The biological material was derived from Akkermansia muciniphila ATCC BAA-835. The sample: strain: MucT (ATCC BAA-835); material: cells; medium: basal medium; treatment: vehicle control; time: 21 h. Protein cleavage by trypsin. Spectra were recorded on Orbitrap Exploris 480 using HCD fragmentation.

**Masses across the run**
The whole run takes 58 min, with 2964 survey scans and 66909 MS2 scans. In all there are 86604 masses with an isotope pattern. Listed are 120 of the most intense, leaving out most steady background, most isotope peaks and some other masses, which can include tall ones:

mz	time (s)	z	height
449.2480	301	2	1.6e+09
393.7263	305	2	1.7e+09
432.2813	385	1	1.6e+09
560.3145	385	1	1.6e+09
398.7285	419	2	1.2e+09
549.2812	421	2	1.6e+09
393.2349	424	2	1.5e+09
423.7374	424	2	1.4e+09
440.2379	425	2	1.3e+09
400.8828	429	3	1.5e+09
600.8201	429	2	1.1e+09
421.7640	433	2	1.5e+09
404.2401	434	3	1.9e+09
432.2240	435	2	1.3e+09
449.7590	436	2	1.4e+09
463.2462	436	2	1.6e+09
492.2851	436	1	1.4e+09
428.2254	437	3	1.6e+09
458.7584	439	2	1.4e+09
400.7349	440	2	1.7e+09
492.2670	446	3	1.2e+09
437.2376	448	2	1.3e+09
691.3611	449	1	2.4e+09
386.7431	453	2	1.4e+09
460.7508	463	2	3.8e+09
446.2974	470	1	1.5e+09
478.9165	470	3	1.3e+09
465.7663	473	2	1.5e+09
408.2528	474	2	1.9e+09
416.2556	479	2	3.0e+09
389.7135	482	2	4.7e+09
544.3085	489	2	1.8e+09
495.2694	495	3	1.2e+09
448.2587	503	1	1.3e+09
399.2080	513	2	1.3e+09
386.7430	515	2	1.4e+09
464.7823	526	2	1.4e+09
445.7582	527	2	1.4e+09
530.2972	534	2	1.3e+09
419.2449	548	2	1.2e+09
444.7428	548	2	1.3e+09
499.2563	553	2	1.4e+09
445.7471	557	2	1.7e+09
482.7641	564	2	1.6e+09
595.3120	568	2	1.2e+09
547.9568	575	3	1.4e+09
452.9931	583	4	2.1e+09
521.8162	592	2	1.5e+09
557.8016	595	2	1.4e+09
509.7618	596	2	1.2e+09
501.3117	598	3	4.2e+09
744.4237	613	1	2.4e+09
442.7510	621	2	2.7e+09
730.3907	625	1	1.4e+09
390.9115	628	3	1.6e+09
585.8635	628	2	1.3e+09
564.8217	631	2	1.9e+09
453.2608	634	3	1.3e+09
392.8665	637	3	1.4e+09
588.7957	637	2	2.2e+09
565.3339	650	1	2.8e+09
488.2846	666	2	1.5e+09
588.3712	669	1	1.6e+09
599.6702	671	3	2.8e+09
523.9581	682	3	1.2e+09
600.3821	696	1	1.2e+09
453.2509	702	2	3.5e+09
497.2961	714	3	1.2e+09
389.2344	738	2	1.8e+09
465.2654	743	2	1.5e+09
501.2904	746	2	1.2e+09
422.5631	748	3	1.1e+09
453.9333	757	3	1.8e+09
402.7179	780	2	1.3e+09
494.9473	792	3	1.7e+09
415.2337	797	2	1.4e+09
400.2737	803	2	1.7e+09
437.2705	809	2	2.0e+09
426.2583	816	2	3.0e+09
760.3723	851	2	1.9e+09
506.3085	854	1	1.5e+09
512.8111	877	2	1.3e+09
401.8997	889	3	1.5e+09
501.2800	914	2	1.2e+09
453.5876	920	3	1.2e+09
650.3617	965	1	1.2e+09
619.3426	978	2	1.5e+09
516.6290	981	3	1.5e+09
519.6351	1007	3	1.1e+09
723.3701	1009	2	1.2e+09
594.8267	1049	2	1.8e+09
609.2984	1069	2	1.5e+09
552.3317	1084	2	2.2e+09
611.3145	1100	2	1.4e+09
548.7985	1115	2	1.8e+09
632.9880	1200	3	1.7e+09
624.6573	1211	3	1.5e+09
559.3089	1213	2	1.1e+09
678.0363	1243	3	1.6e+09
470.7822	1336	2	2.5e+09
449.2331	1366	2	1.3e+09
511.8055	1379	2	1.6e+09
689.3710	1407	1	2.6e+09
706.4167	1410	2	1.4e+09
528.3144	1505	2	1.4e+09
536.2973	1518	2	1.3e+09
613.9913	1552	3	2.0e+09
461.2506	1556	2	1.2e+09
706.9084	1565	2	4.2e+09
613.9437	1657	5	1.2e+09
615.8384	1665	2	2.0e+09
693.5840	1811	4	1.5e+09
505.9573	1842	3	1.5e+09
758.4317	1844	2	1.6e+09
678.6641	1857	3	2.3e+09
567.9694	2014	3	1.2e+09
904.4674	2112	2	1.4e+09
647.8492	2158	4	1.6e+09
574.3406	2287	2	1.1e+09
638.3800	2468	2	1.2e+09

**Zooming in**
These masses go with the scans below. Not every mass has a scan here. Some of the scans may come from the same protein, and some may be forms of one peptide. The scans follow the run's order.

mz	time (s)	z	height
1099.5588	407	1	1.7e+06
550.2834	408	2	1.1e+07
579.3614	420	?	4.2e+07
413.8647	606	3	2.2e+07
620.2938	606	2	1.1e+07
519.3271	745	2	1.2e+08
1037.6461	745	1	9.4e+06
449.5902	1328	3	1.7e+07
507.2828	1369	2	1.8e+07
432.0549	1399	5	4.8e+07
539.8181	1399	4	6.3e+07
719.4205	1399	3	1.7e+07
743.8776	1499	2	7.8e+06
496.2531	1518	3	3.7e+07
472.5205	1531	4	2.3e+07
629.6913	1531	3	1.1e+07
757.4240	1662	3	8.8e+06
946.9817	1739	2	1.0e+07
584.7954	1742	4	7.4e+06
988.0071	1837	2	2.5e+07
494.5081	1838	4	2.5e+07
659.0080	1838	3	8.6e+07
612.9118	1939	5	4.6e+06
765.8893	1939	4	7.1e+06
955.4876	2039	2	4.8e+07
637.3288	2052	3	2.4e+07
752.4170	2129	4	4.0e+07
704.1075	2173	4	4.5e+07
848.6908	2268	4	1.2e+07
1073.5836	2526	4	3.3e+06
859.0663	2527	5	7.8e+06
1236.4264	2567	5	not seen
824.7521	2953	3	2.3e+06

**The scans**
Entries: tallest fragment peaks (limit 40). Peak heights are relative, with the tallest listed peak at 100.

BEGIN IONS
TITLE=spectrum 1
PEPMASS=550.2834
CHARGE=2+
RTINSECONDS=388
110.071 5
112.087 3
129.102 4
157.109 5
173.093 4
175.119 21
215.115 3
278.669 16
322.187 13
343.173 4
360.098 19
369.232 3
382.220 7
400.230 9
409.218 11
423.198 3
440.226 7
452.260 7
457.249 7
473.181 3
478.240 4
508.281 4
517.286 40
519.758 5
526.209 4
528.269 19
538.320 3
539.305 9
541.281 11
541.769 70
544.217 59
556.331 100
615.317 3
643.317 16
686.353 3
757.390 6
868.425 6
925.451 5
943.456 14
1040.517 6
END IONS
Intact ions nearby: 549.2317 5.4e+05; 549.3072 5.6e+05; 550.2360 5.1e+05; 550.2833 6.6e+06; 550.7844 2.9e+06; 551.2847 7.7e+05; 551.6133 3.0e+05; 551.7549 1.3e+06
Peptide call: RGEAQTPQGR
ID confidence: high
Runners-up: none in contention
From: TrkA-N domain protein (Amuc_0807, B2UQA5)
What each peak is: 175.12 y1, 457.25 y4, 686.35 y6, 757.39 y7, 943.46 y9, 343.17 b3, 643.32 b6, 868.43 b8, 925.45 b9, 157.11 y1-H2O, 215.12 y2-NH3, 440.23 y4-NH3, 615.32 a6, 541.28 parent-H2O++, 541.77 parent-NH3++, 112.09 immonium R-NH3

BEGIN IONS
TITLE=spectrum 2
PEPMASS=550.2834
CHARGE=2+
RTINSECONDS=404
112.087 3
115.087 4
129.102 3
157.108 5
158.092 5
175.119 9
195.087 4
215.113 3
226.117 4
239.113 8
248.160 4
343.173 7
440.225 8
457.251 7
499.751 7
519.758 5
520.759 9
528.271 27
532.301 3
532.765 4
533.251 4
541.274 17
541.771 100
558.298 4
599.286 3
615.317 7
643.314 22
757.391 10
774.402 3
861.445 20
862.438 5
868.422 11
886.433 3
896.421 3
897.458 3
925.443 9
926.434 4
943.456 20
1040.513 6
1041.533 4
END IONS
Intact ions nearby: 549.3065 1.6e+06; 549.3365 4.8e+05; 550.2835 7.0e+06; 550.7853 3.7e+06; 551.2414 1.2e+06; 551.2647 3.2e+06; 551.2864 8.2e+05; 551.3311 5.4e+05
The same precursor as scan 1 and at about the same time. Shared peaks include that scan's b3, b6, b8, b9, y1, y4, y7 and y9.
Peptide call: RGEAQTPQGR
ID confidence: high
Runners-up: none in contention
From: TrkA-N domain protein (Amuc_0807, B2UQA5)
What each peak is: 175.12 y1, 457.25 y4, 558.30 y5, 757.39 y7, 886.43 y8, 943.46 y9, 343.17 b3, 643.31 b6, 868.42 b8, 925.44 b9, 157.11 y1-H2O, 158.09 y1-NH3, 215.11 y2-NH3, 440.23 y4-NH3, 926.43 y9-NH3, 615.32 a6, 541.27 parent-H2O++, 541.77 parent-NH3++, 226.12 internal-PQ, 112.09 immonium R-NH3

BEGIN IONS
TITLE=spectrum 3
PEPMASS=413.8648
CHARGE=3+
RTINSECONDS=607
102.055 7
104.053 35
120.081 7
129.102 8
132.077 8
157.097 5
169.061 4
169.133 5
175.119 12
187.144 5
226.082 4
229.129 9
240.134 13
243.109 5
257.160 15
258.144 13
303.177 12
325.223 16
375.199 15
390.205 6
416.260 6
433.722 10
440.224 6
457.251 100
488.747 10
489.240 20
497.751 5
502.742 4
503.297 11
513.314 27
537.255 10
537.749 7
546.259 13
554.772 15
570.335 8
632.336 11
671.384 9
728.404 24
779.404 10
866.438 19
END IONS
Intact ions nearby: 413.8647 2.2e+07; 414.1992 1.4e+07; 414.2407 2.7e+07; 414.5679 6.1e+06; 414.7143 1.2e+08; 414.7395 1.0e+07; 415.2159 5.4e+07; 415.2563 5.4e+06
Peptide call: MNQSFEKAER
ID confidence: high
Runners-up: none in contention
From: 3-methyl-2-oxobutanoate hydroxymethyltransferase (panB, B2UME9)
What each peak is: 175.12 y1, 375.20 y3, 503.30 y4, 632.34 y5, 779.40 y6, 390.21 y6++, 866.44 y7, 433.72 y7++, 497.75 y8++, 554.77 y9++, 488.75 y8-H2O++, 489.24 y8-NH3++, 546.26 y9-NH3++, 102.06 immonium E, 104.05 immonium M, 120.08 immonium F
Probable co-eluting peptide: VGTIPANR, charge 2, m/z 414.24; its peaks: 157.10 b2, 258.14 b3, 457.25 y4, 570.34 y5, 671.38 y6, 728.40 y7

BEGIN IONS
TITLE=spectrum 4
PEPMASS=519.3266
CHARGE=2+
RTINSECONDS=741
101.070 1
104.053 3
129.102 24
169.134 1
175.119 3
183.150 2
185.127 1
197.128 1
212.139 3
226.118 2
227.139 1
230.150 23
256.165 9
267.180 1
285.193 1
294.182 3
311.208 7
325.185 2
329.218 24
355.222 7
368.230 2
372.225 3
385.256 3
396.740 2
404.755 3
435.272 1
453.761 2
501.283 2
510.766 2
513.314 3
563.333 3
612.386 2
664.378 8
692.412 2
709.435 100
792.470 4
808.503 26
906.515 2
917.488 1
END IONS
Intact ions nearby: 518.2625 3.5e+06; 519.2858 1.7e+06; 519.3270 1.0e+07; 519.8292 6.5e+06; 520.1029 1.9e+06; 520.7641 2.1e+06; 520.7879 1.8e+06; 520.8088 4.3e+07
Peptide call: TKVPVQPLR
ID confidence: high
Runners-up: none in contention
From: Phospholipid/glycerol acyltransferase (Amuc_0595, B2UPF5)
What each peak is: 175.12 y1, 385.26 y3, 513.31 y4, 612.39 y5, 709.44 y6, 355.22 y6++, 808.50 y7, 404.76 y7++, 230.15 b2, 329.22 b3, 368.23 y3-NH3, 692.41 y6-NH3, 212.14 b2-H2O, 311.21 b3-H2O, 169.13 internal-VP-CO, 197.13 internal-VP, 226.12 internal-QP, 325.19 internal-PVQ, 101.07 immonium Q

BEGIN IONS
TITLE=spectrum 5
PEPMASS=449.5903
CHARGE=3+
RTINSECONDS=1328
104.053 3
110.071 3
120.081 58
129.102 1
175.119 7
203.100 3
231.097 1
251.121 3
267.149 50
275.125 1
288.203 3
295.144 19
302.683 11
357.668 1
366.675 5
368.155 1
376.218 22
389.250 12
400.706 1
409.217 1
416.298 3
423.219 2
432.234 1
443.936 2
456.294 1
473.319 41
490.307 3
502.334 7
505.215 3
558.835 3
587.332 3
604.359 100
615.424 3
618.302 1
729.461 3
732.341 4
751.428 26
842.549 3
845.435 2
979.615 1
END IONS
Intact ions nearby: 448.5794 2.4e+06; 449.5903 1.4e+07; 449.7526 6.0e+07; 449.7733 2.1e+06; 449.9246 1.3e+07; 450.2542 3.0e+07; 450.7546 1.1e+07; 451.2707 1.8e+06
Peptide call: TEHHLNLLTIR
ID confidence: high
Runners-up: none in contention
From: TrkA-N domain protein (Amuc_0807, B2UQA5)
What each peak is: 175.12 y1, 288.20 y2, 389.25 y3, 502.33 y4, 615.42 y5, 729.46 y6, 842.55 y7, 490.31 y8++, 558.84 y9++, 231.10 b2, 368.16 b3, 505.22 b4, 618.30 b5, 732.34 b6, 366.68 b6++, 423.22 b7++, 357.67 b6-H2O++, 203.10 a2, 110.07 immonium H
Probable co-eluting peptide: FFMGKLR, charge 2, m/z 449.75; its peaks: 295.14 b2, 416.30 y3, 473.32 y4, 604.36 y5, 751.43 y6

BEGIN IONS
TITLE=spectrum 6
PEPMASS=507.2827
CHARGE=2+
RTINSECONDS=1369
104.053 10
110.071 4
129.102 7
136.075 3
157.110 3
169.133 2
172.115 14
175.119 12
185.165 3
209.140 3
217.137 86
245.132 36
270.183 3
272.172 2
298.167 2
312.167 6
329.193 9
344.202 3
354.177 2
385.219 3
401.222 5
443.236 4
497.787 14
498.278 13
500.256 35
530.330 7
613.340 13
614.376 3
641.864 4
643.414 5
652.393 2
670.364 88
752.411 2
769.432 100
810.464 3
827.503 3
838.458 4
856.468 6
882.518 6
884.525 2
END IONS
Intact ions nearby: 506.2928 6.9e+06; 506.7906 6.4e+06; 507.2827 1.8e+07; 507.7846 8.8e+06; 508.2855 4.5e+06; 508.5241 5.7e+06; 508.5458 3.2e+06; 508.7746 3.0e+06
Peptide call: MIVGLGNPGR
ID confidence: high
Runners-up: none in contention
From: Peptidyl-tRNA hydrolase (pth, B2UPQ2)
What each peak is: 175.12 y1, 329.19 y3, 443.24 y4, 500.26 y5, 613.34 y6, 670.36 y7, 769.43 y8, 385.22 y8++, 882.52 y9, 245.13 b2, 344.20 b3, 401.22 b4, 157.11 y1-H2O, 312.17 y3-NH3, 752.41 y8-NH3, 217.14 a2, 498.28 parent-H2O++, 270.18 internal-IVG, 104.05 immonium M

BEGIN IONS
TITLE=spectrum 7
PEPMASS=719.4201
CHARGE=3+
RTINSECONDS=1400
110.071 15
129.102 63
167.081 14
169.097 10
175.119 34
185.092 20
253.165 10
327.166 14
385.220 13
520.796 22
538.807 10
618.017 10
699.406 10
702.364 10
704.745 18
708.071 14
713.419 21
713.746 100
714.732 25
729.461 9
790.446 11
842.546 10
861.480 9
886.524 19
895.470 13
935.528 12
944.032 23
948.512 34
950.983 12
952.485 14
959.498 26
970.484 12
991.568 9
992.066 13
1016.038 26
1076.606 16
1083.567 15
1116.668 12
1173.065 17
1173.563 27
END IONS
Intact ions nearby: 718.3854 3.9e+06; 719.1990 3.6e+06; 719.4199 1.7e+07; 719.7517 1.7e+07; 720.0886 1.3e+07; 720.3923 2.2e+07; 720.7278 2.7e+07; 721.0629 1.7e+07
Relative to scan 5, the neutral mass is about 809.49 Da heavier. The peaks in common include scan 5's y1, y6 and y7.
Peptide call: LRDVGLRTEHHLNLLTIR
ID confidence: fairly high
Runners-up: none in contention
From: TrkA-N domain protein (Amuc_0807, B2UQA5)
What each peak is: 175.12 y1, 729.46 y6, 842.55 y7, 1116.67 y9, 886.52 y15++, 944.03 y16++, 385.22 b3, 520.80 b9++, 991.57 b17++, 253.17 b2-NH3, 713.42 parent-H2O+++, 713.75 parent-NH3+++, 110.07 immonium H, 992.07 b17++ iso1
Probable co-eluting peptide: KLQEDIDQIKSATEVASKR, charge 3, m/z 720.39; its peaks: 790.45 y7, 861.48 y8, 948.51 y9, 970.48 b8, 1076.61 y10, 1083.57 b9

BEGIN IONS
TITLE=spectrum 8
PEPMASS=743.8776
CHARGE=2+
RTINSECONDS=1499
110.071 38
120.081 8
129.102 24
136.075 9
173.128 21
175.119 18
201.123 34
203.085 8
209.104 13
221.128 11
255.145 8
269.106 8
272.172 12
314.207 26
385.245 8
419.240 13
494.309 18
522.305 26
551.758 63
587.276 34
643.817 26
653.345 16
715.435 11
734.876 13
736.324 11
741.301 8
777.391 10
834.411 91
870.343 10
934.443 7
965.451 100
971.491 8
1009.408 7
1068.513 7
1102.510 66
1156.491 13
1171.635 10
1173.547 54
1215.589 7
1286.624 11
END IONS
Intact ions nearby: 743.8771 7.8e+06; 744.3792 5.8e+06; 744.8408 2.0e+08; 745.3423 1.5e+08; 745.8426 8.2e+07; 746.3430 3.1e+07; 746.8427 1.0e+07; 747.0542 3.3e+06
Peptide call: SLIAHMGTQEFPR
ID confidence: high
Runners-up: none in contention
From: Peptidyl-tRNA hydrolase (pth, B2UPQ2)
What each peak is: 175.12 y1, 272.17 y2, 419.24 y3, 777.39 y6, 834.41 y7, 965.45 y8, 1102.51 y9, 551.76 y9++, 1173.55 y10, 587.28 y10++, 1286.62 y11, 643.82 y11++, 201.12 b2, 314.21 b3, 385.25 b4, 522.31 b5, 653.35 b6, 1068.51 b10, 1215.59 b11, 255.15 y2-NH3, 173.13 a2, 494.31 a5, 734.88 parent-H2O++, 209.10 internal-AH, 269.11 internal-HM, 110.07 immonium H, 120.08 immonium F

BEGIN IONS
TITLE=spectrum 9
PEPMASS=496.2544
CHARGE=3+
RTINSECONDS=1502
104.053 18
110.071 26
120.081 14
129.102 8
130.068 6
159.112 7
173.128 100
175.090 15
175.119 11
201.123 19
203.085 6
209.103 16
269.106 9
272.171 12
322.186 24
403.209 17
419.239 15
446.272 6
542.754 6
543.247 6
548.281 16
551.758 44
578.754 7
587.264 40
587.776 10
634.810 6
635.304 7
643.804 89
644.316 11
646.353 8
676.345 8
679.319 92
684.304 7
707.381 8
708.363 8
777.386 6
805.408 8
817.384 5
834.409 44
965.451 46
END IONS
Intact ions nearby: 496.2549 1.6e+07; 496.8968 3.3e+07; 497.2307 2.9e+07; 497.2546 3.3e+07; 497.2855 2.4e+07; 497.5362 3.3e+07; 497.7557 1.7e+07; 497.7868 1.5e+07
Same neutral mass as scan 8, in a different charge state and at about the same time. The peaks in common include scan 8's b2, y1, y2, y3, y6, y7, y8 and y9++.
Peptide call: SLIAHMGTQEFPR
ID confidence: high
Runners-up: none in contention
From: Peptidyl-tRNA hydrolase (pth, B2UPQ2)
What each peak is: 175.12 y1, 272.17 y2, 419.24 y3, 548.28 y4, 676.35 y5, 777.39 y6, 834.41 y7, 965.45 y8, 551.76 y9++, 201.12 b2, 817.38 y7-NH3, 542.75 y9-H2O++, 543.25 y9-NH3++, 634.81 y11-H2O++, 635.30 y11-NH3++, 173.13 a2, 209.10 internal-AH, 269.11 internal-HM, 322.19 internal-IAH, 104.05 immonium M, 110.07 immonium H, 120.08 immonium F

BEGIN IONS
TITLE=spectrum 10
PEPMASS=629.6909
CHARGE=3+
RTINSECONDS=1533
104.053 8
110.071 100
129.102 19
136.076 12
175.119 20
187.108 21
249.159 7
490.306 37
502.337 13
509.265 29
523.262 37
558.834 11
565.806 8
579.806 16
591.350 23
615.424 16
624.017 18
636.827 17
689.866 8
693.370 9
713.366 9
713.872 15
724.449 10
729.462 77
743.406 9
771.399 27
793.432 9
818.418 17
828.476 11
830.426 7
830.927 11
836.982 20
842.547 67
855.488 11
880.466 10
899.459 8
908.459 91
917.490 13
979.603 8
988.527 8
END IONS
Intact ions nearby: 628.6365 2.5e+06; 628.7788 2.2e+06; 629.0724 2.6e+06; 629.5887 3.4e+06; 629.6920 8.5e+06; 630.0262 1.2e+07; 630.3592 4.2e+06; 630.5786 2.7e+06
Against scan 7, the neutral mass is about 269.19 Da lighter. The peaks in common include that scan's y1, y6 and y7.
Peptide call: DVGLRTEHHLNLLTIR
ID confidence: high
Runners-up: none in contention
From: TrkA-N domain protein (Amuc_0807, B2UQA5)
What each peak is: 175.12 y1, 502.34 y4, 615.42 y5, 729.46 y6, 842.55 y7, 979.60 y8, 490.31 y8++, 558.83 y9++, 836.98 y14++, 591.35 y15+++, 771.40 b7, 908.46 b8, 523.26 b9++, 579.81 b10++, 636.83 b11++, 693.37 b12++, 828.48 y14-NH3++, 187.11 a2, 743.41 a7, 880.47 a8, 624.02 parent-NH3+++, 110.07 immonium H

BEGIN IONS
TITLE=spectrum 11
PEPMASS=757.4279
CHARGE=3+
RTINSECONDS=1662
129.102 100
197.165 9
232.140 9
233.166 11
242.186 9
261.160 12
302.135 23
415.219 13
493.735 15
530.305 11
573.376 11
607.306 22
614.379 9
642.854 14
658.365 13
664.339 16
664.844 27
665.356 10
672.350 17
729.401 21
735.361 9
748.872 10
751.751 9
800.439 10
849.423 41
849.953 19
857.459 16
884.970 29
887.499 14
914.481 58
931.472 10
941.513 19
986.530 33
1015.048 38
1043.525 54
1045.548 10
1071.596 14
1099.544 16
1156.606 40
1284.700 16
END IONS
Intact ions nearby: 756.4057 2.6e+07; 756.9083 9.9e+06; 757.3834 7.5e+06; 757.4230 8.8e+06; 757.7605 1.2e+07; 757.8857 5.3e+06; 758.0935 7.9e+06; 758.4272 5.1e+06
Peptide call: KLFLAGADAVKLEGGAAQAGNIR
ID confidence: high
Runners-up: none in contention
From: 3-methyl-2-oxobutanoate hydroxymethyltransferase (panB, B2UME9)
What each peak is: 530.31 y5, 658.37 y6, 729.40 y7, 800.44 y8, 857.46 y9, 914.48 y10, 1043.53 y11, 1156.61 y12, 1284.70 y13, 642.85 y13++, 884.97 y19++, 941.51 y20++, 1015.05 y21++, 1071.60 y22++, 242.19 b2, 573.38 b5, 887.50 b9, 614.38 b12++, 751.75 parent-NH3+++, 233.17 internal-LF-CO, 261.16 internal-LF
Probable co-eluting peptide: SVDILHNQPFMGR, charge 2, m/z 757.38; its peaks: 232.14 y2, 302.14 b3, 415.22 b4, 607.31 y5, 735.36 y6, 1099.54 y9

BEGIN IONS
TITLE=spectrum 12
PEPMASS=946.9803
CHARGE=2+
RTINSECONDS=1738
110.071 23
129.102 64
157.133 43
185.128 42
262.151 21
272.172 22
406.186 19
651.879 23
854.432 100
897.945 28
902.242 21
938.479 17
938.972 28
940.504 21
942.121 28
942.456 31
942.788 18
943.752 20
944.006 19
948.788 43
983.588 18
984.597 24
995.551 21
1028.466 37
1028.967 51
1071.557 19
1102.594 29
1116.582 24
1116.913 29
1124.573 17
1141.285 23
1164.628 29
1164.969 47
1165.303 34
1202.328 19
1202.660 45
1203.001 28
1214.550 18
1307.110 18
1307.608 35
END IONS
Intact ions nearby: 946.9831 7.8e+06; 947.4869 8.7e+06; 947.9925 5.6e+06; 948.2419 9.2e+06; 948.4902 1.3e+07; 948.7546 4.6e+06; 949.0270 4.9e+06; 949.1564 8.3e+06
Peptide call: VSPMDENHSIVEIAVPR
ID confidence: low
Runners-up: none in contention
From: TrkA-N domain protein (Amuc_0807, B2UQA5), if the peptide is right
What each peak is: 272.17 y2, 983.59 y9, 938.48 parent-NH3++, 110.07 immonium H, 938.97 parent-NH3++ iso1

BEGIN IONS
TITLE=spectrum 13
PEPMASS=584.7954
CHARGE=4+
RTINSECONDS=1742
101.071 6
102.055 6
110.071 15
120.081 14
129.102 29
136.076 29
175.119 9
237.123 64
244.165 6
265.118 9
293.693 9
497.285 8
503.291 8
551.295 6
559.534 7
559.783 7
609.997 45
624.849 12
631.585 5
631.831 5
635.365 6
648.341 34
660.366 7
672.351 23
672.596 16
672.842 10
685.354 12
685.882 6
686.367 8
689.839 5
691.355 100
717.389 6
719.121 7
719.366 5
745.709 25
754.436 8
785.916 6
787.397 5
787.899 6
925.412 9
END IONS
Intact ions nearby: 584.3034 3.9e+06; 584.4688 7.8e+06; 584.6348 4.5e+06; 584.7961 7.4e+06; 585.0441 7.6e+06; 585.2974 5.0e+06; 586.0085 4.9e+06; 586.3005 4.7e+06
Peptide call: TYEDTRHNAGFMVLDRLAAR
ID confidence: high
Runners-up: none in contention
From: Peptidyl-tRNA hydrolase (pth, B2UPQ2)
What each peak is: 175.12 y1, 293.69 y5++, 624.85 y11++, 660.37 y12++, 717.39 y13++, 785.92 y14++, 610.00 y16+++, 648.34 y17+++, 691.36 y18+++, 745.71 y19+++, 559.53 y19++++, 265.12 b2, 237.12 a2, 102.06 immonium E, 110.07 immonium H, 120.08 immonium F, 136.08 immonium Y, 559.78 y19++++ iso1

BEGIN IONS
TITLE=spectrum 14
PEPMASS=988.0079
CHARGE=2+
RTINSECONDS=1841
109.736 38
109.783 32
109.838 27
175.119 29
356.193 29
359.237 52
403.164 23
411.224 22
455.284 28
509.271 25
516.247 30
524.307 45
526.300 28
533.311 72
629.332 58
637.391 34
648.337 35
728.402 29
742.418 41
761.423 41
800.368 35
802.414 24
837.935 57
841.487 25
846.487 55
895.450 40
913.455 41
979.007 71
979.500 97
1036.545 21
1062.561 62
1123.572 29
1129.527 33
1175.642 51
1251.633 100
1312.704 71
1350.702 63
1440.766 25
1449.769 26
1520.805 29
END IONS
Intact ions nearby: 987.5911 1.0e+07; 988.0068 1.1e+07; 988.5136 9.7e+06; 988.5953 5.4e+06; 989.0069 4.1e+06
Peptide call: GKDAYQHLTDKIMDAIR
ID confidence: high
Runners-up: none in contention
From: Phospholipid/glycerol acyltransferase (Amuc_0595, B2UPF5)
What each peak is: 175.12 y1, 359.24 y3, 846.49 y7, 1062.56 y9, 1175.64 y10, 1312.70 y11, 1440.77 y12, 802.41 y13++, 837.94 y14++, 895.45 y15++, 800.37 b7, 913.46 b8, 1129.53 b10, 648.34 y11-NH3++, 979.01 parent-H2O++, 979.50 parent-NH3++

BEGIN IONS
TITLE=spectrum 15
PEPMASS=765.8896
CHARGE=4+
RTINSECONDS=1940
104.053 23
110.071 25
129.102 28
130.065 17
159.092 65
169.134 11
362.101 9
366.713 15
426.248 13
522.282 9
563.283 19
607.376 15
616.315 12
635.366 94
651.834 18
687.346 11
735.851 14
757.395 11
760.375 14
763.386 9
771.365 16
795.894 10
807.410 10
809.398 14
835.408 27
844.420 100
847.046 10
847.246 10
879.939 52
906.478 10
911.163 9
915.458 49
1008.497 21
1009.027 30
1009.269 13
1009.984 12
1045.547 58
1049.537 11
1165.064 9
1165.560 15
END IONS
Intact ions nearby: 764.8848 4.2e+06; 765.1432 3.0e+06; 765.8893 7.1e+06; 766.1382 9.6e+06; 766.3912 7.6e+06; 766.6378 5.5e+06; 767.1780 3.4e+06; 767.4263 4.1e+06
Peptide call: ARFFLPPSEWAAPAWELRGDEAHHAAK
ID confidence: fairly high
Runners-up: none in contention
From: Ribosomal RNA small subunit methyltransferase E (Amuc_1461, B2UL10)
What each peak is: 426.25 y4, 763.39 y7, 760.38 y13++, 795.89 y14++, 844.42 y15++, 563.28 y15+++, 879.94 y16++, 915.46 y17++, 1008.50 y18++, 1165.06 y21++, 809.40 y22+++, 522.28 b4, 635.37 b5, 366.71 b6++, 1045.55 b9, 616.32 b10++, 651.83 b11++, 129.10 y1-H2O, 835.41 y15-H2O++, 607.38 a5, 110.07 immonium H, 159.09 immonium W, 1165.56 y21++ iso1

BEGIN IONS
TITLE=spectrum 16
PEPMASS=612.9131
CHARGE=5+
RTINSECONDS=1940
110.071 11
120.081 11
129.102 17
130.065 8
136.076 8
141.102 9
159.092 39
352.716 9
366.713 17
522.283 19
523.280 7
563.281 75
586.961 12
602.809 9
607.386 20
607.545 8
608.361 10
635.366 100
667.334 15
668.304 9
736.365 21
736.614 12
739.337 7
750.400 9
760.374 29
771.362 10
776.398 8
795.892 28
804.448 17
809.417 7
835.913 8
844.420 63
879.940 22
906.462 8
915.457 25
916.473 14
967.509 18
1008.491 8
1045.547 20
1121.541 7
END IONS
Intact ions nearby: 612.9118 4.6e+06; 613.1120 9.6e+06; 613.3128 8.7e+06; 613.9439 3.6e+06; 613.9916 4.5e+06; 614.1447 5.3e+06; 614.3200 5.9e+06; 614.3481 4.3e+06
The same neutral mass as scan 15, at another charge and at about the same time. Shared peaks include scan 15's b9, y13++, y14++, y15++, y15+++, y16++, y17++ and y18++.
Peptide call: ARFFLPPSEWAAPAWELRGDEAHHAAK
ID confidence: fairly high
Runners-up: none in contention
From: Ribosomal RNA small subunit methyltransferase E (Amuc_1461, B2UL10)
What each peak is: 602.81 y11++, 667.33 y12++, 760.37 y13++, 795.89 y14++, 844.42 y15++, 563.28 y15+++, 879.94 y16++, 586.96 y16+++, 915.46 y17++, 1008.49 y18++, 522.28 b4, 635.37 b5, 366.71 b6++, 1045.55 b9, 523.28 b9++, 129.10 y1-H2O, 835.91 y15-NH3++, 668.30 internal-PPSEWA, 110.07 immonium H, 120.08 immonium F, 159.09 immonium W

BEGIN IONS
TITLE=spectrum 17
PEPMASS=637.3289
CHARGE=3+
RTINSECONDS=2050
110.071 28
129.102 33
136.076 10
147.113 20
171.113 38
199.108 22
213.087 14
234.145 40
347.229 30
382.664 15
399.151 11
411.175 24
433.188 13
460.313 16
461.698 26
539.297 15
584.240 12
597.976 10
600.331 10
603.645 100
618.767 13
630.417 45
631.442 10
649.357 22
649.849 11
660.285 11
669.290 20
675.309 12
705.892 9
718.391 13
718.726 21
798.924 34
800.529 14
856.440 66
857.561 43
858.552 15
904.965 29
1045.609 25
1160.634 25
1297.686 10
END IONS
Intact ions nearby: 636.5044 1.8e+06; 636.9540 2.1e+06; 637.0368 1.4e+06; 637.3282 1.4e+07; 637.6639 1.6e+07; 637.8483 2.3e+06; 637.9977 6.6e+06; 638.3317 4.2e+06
Peptide call: TPDGEIHDGMGGIGLILSK
ID confidence: high
Runners-up: none in contention
From: Phospholipid/glycerol acyltransferase (Amuc_0595, B2UPF5)
What each peak is: 147.11 y1, 234.15 y2, 347.23 y3, 460.31 y4, 630.42 y6, 800.53 y8, 1045.61 y11, 1160.63 y12, 1297.69 y13, 705.89 y14++, 798.92 y16++, 856.44 y17++, 904.97 y18++, 603.65 y18+++, 199.11 b2, 433.19 b8++, 461.70 b9++, 584.24 b12++, 669.29 b14++, 129.10 y1-H2O, 660.29 b14-H2O++, 171.11 a2, 213.09 internal-PD, 399.15 internal-PDGE, 110.07 immonium H

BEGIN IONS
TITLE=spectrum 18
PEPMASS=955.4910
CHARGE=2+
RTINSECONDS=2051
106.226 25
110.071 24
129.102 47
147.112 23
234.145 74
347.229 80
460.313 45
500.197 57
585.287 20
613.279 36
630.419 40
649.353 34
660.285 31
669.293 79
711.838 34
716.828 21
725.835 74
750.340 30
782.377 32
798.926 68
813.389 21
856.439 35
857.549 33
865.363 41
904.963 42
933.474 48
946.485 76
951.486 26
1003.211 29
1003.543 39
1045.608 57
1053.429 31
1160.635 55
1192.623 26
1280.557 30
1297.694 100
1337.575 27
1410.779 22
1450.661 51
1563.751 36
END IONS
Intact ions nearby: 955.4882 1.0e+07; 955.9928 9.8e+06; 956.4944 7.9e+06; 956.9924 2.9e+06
The same neutral mass as scan 17, at another charge and at about the same time. Shared peaks include scan 17's y4, y6, y11, y12, y13, y16++, y17++ and y18++.
Peptide call: TPDGEIHDGMGGIGLILSK
ID confidence: high
Runners-up: none in contention
From: Phospholipid/glycerol acyltransferase (Amuc_0595, B2UPF5)
What each peak is: 147.11 y1, 234.15 y2, 347.23 y3, 460.31 y4, 630.42 y6, 857.55 y9, 1045.61 y11, 1160.64 y12, 1297.69 y13, 649.35 y13++, 1410.78 y14, 798.93 y16++, 856.44 y17++, 904.96 y18++, 500.20 b5, 613.28 b6, 750.34 b7, 865.36 b8, 1053.43 b10, 1280.56 b13, 1337.58 b14, 669.29 b14++, 1450.66 b15, 725.84 b15++, 1563.75 b16, 782.38 b16++, 129.10 y1-H2O, 660.29 b14-H2O++, 716.83 b15-H2O++, 585.29 a6, 946.49 parent-H2O++, 110.07 immonium H

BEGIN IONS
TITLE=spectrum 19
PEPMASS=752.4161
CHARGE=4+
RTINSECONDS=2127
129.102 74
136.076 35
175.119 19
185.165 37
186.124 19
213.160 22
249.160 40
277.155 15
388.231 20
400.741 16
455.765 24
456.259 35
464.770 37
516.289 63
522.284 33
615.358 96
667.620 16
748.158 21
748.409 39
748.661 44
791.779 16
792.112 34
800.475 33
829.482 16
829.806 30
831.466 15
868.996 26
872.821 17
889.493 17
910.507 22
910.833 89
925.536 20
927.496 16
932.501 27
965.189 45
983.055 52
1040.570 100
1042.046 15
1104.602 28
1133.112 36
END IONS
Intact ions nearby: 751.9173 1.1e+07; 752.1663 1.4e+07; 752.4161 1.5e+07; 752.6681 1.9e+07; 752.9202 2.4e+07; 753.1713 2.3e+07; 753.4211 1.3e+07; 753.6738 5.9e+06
Peptide call: none found

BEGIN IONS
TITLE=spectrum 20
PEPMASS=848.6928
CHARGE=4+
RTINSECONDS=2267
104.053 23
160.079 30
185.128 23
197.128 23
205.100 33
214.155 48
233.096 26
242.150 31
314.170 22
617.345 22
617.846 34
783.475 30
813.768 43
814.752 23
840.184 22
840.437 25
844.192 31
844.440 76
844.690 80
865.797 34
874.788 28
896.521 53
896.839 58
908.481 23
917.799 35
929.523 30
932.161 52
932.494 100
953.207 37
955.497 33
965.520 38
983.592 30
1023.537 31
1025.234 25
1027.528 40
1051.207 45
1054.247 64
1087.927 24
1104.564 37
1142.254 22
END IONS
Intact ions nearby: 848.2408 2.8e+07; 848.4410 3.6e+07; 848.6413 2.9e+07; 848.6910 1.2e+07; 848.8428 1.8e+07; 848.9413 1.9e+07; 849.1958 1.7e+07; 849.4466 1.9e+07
Peptide call: QLASQLESPEFLRVSPMDENHSIVEIAVPR
ID confidence: low
Runners-up: none in contention
From: TrkA-N domain protein (Amuc_0807, B2UQA5), if the peptide is right
What each peak is: 783.48 y7, 983.59 y9, 617.85 y11++, 874.79 y23+++, 917.80 y24+++, 955.50 y25+++, 242.15 b2, 214.16 a2, 844.19 parent-H2O++++, 844.44 parent-NH3++++, 314.17 internal-EIA, 104.05 immonium M, 844.69 parent-NH3++++ iso1

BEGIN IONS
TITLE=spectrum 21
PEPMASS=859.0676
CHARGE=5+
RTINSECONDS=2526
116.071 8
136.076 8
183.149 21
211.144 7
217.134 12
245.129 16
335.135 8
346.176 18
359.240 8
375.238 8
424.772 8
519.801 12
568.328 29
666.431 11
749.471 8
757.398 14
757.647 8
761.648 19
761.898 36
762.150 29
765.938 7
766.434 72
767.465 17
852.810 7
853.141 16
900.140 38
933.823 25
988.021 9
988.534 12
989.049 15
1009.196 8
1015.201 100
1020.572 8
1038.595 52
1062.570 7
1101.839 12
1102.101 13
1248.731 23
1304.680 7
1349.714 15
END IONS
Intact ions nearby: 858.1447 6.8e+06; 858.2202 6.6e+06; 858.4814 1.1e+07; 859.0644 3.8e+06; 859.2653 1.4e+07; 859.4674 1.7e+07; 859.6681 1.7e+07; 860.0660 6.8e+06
Peptide call: LRPVTVTVGDPIPFTPAELNAKGKDAYQHLTDKIMDAIR
ID confidence: fairly high
Runners-up: none in contention
From: Phospholipid/glycerol acyltransferase (Amuc_0595, B2UPF5)
What each peak is: 359.24 y3, 1062.57 y9, 988.02 y17++, 1349.71 y24++, 900.14 y24+++, 933.82 y25+++, 1015.20 y27+++, 666.43 b6, 1038.60 b10, 519.80 b10++, 568.33 b11++, 1248.73 b12, 749.47 b7-H2O, 375.24 b7-H2O++, 424.77 b8-H2O++, 1020.57 b10-H2O, 183.15 internal-PI-CO, 211.14 internal-PI, 217.13 internal-PF-CO, 245.13 internal-PF, 346.18 internal-PFT, 136.08 immonium Y

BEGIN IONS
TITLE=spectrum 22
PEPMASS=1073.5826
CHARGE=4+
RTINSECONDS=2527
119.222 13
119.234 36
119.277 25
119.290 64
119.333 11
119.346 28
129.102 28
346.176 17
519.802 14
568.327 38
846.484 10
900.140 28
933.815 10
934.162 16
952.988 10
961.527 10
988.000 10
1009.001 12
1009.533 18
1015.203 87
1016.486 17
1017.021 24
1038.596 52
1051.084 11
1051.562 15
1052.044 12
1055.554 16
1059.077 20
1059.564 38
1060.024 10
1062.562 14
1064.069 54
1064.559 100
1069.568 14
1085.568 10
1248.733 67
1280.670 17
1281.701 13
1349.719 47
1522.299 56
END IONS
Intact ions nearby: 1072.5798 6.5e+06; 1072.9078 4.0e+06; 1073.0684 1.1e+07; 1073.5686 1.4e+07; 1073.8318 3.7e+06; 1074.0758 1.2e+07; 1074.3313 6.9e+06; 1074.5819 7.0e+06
The same neutral mass as scan 21, in a different charge state and at about the same time. The peaks in common include that scan's b11++, b12, y9, y17++, y24++, y24+++, y25+++ and y27+++.
Peptide call: LRPVTVTVGDPIPFTPAELNAKGKDAYQHLTDKIMDAIR
ID confidence: fairly high
Runners-up: none in contention
From: Phospholipid/glycerol acyltransferase (Amuc_0595, B2UPF5)
What each peak is: 846.48 y7, 961.53 y8, 1062.56 y9, 988.00 y17++, 1052.04 y18++, 1349.72 y24++, 900.14 y24+++, 933.82 y25+++, 1522.30 y27++, 1015.20 y27+++, 1038.60 b10, 519.80 b10++, 568.33 b11++, 1248.73 b12, 1059.56 b20++, 1051.08 b20-NH3++, 346.18 internal-PFT

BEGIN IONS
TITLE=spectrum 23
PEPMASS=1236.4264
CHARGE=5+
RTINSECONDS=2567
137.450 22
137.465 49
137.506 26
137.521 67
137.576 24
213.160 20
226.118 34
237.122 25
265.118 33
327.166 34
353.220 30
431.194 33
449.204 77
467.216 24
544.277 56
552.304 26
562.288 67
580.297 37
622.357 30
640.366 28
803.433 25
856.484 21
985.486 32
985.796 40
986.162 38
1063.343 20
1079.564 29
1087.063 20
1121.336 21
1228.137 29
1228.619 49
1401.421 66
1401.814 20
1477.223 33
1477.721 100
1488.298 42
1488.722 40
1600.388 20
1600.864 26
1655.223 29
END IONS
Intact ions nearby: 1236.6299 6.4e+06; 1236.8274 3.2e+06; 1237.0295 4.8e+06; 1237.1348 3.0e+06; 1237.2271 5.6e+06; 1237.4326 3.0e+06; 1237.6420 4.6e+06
Peptide call: not identified

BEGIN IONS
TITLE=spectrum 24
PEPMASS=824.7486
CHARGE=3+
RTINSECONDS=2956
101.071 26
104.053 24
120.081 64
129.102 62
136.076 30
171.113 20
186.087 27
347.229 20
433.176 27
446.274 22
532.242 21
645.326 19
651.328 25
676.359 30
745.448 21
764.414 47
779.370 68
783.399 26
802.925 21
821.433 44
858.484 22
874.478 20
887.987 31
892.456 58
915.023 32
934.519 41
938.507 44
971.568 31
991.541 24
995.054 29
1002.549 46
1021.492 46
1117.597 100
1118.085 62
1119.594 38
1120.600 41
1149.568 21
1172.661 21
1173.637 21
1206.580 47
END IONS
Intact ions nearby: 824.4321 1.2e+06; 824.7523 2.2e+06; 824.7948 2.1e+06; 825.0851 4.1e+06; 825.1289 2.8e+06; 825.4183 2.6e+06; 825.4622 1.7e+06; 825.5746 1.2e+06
Peptide call: MRYTVIGLGQFGQELCTELSAR
ID confidence: high
Runners-up: none in contention
From: TrkA-N domain protein (Amuc_0807, B2UQA5)
What each peak is: 446.27 y4, 676.36 y6, 779.37 y7, 892.46 y8, 1021.49 y9, 1149.57 y10, 1206.58 y11, 651.33 b5, 764.41 b6, 821.43 b7, 934.52 b8, 991.54 b9, 1119.59 b10, 171.11 internal-IG, 186.09 internal-GQ, 101.07 immonium Q, 104.05 immonium M, 120.08 immonium F, 136.08 immonium Y, 1120.60 b10 iso1
Probable co-eluting peptide: ATMEVILATKIEGLGAEADLVTVK, charge 3, m/z 824.79; its peaks: 347.23 y3, 433.18 b4, 532.24 b5, 645.33 b6, 745.45 y7, 1002.55 y10

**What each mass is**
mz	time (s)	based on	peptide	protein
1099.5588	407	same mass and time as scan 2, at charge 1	RGEAQTPQGR	TrkA-N domain protein (B2UQA5)
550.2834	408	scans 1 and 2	RGEAQTPQGR	TrkA-N domain protein (B2UQA5)
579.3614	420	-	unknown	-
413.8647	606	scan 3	MNQSFEKAER	panB
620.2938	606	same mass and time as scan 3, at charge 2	MNQSFEKAER	panB
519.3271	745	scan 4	TKVPVQPLR	Phospholipid/glycerol acyltransferase (B2UPF5)
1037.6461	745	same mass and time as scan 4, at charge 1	TKVPVQPLR	Phospholipid/glycerol acyltransferase (B2UPF5)
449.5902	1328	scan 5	TEHHLNLLTIR	TrkA-N domain protein (B2UQA5)
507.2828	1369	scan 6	MIVGLGNPGR	pth
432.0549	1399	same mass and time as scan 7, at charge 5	LRDVGLRTEHHLNLLTIR	TrkA-N domain protein (B2UQA5)
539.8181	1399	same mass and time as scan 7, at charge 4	LRDVGLRTEHHLNLLTIR	TrkA-N domain protein (B2UQA5)
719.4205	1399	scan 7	LRDVGLRTEHHLNLLTIR	TrkA-N domain protein (B2UQA5)
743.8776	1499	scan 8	SLIAHMGTQEFPR	pth
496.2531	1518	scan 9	SLIAHMGTQEFPR	pth
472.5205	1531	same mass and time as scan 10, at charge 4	DVGLRTEHHLNLLTIR	TrkA-N domain protein (B2UQA5)
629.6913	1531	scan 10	DVGLRTEHHLNLLTIR	TrkA-N domain protein (B2UQA5)
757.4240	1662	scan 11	KLFLAGADAVKLEGGAAQAGNIR	panB
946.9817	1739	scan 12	VSPMDENHSIVEIAVPR (uncertain)	TrkA-N domain protein (B2UQA5), if the peptide is right
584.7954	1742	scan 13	TYEDTRHNAGFMVLDRLAAR	pth
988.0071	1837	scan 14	GKDAYQHLTDKIMDAIR	Phospholipid/glycerol acyltransferase (B2UPF5)
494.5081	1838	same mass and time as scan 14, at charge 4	GKDAYQHLTDKIMDAIR	Phospholipid/glycerol acyltransferase (B2UPF5)
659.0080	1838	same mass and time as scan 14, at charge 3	GKDAYQHLTDKIMDAIR	Phospholipid/glycerol acyltransferase (B2UPF5)
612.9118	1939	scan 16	ARFFLPPSEWAAPAWELRGDEAHHAAK	Ribosomal RNA small subunit methyltransferase E (B2UL10)
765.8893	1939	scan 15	ARFFLPPSEWAAPAWELRGDEAHHAAK	Ribosomal RNA small subunit methyltransferase E (B2UL10)
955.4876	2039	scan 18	TPDGEIHDGMGGIGLILSK	Phospholipid/glycerol acyltransferase (B2UPF5)
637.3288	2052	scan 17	TPDGEIHDGMGGIGLILSK	Phospholipid/glycerol acyltransferase (B2UPF5)
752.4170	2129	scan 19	unknown	-
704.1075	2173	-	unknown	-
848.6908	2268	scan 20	QLASQLESPEFLRVSPMDENHSIVEIAVPR (uncertain)	TrkA-N domain protein (B2UQA5), if the peptide is right
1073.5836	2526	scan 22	LRPVTVTVGDPIPFTPAELNAKGKDAYQHLTDKIMDAIR	Phospholipid/glycerol acyltransferase (B2UPF5)
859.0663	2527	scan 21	LRPVTVTVGDPIPFTPAELNAKGKDAYQHLTDKIMDAIR	Phospholipid/glycerol acyltransferase (B2UPF5)
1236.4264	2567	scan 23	unknown	-
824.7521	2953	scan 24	MRYTVIGLGQFGQELCTELSAR	TrkA-N domain protein (B2UQA5)

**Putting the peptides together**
- Scans 1, 2, 5, 7, 10 and 24: 5 peptides of TrkA-N domain protein (Amuc_0807, B2UQA5). These scans cover residues 1-22 and 161-188 of its 234 residues. Scans 12 and 20 may belong here too.
- Scans 3 and 11: 2 peptides of 3-methyl-2-oxobutanoate hydroxymethyltransferase (panB, B2UME9). These scans cover residues 1-10 and 103-125 of its 262 residues.
- Scans 4, 14, 17, 18, 21 and 22: 4 peptides of Phospholipid/glycerol acyltransferase (Amuc_0595, B2UPF5). These scans cover residues 116-143 and 160-198 of its 203 residues.
- Scans 6, 8, 9 and 13: 3 peptides of Peptidyl-tRNA hydrolase (pth, B2UPQ2). These scans cover residues 7-36 and 117-129 of its 190 residues.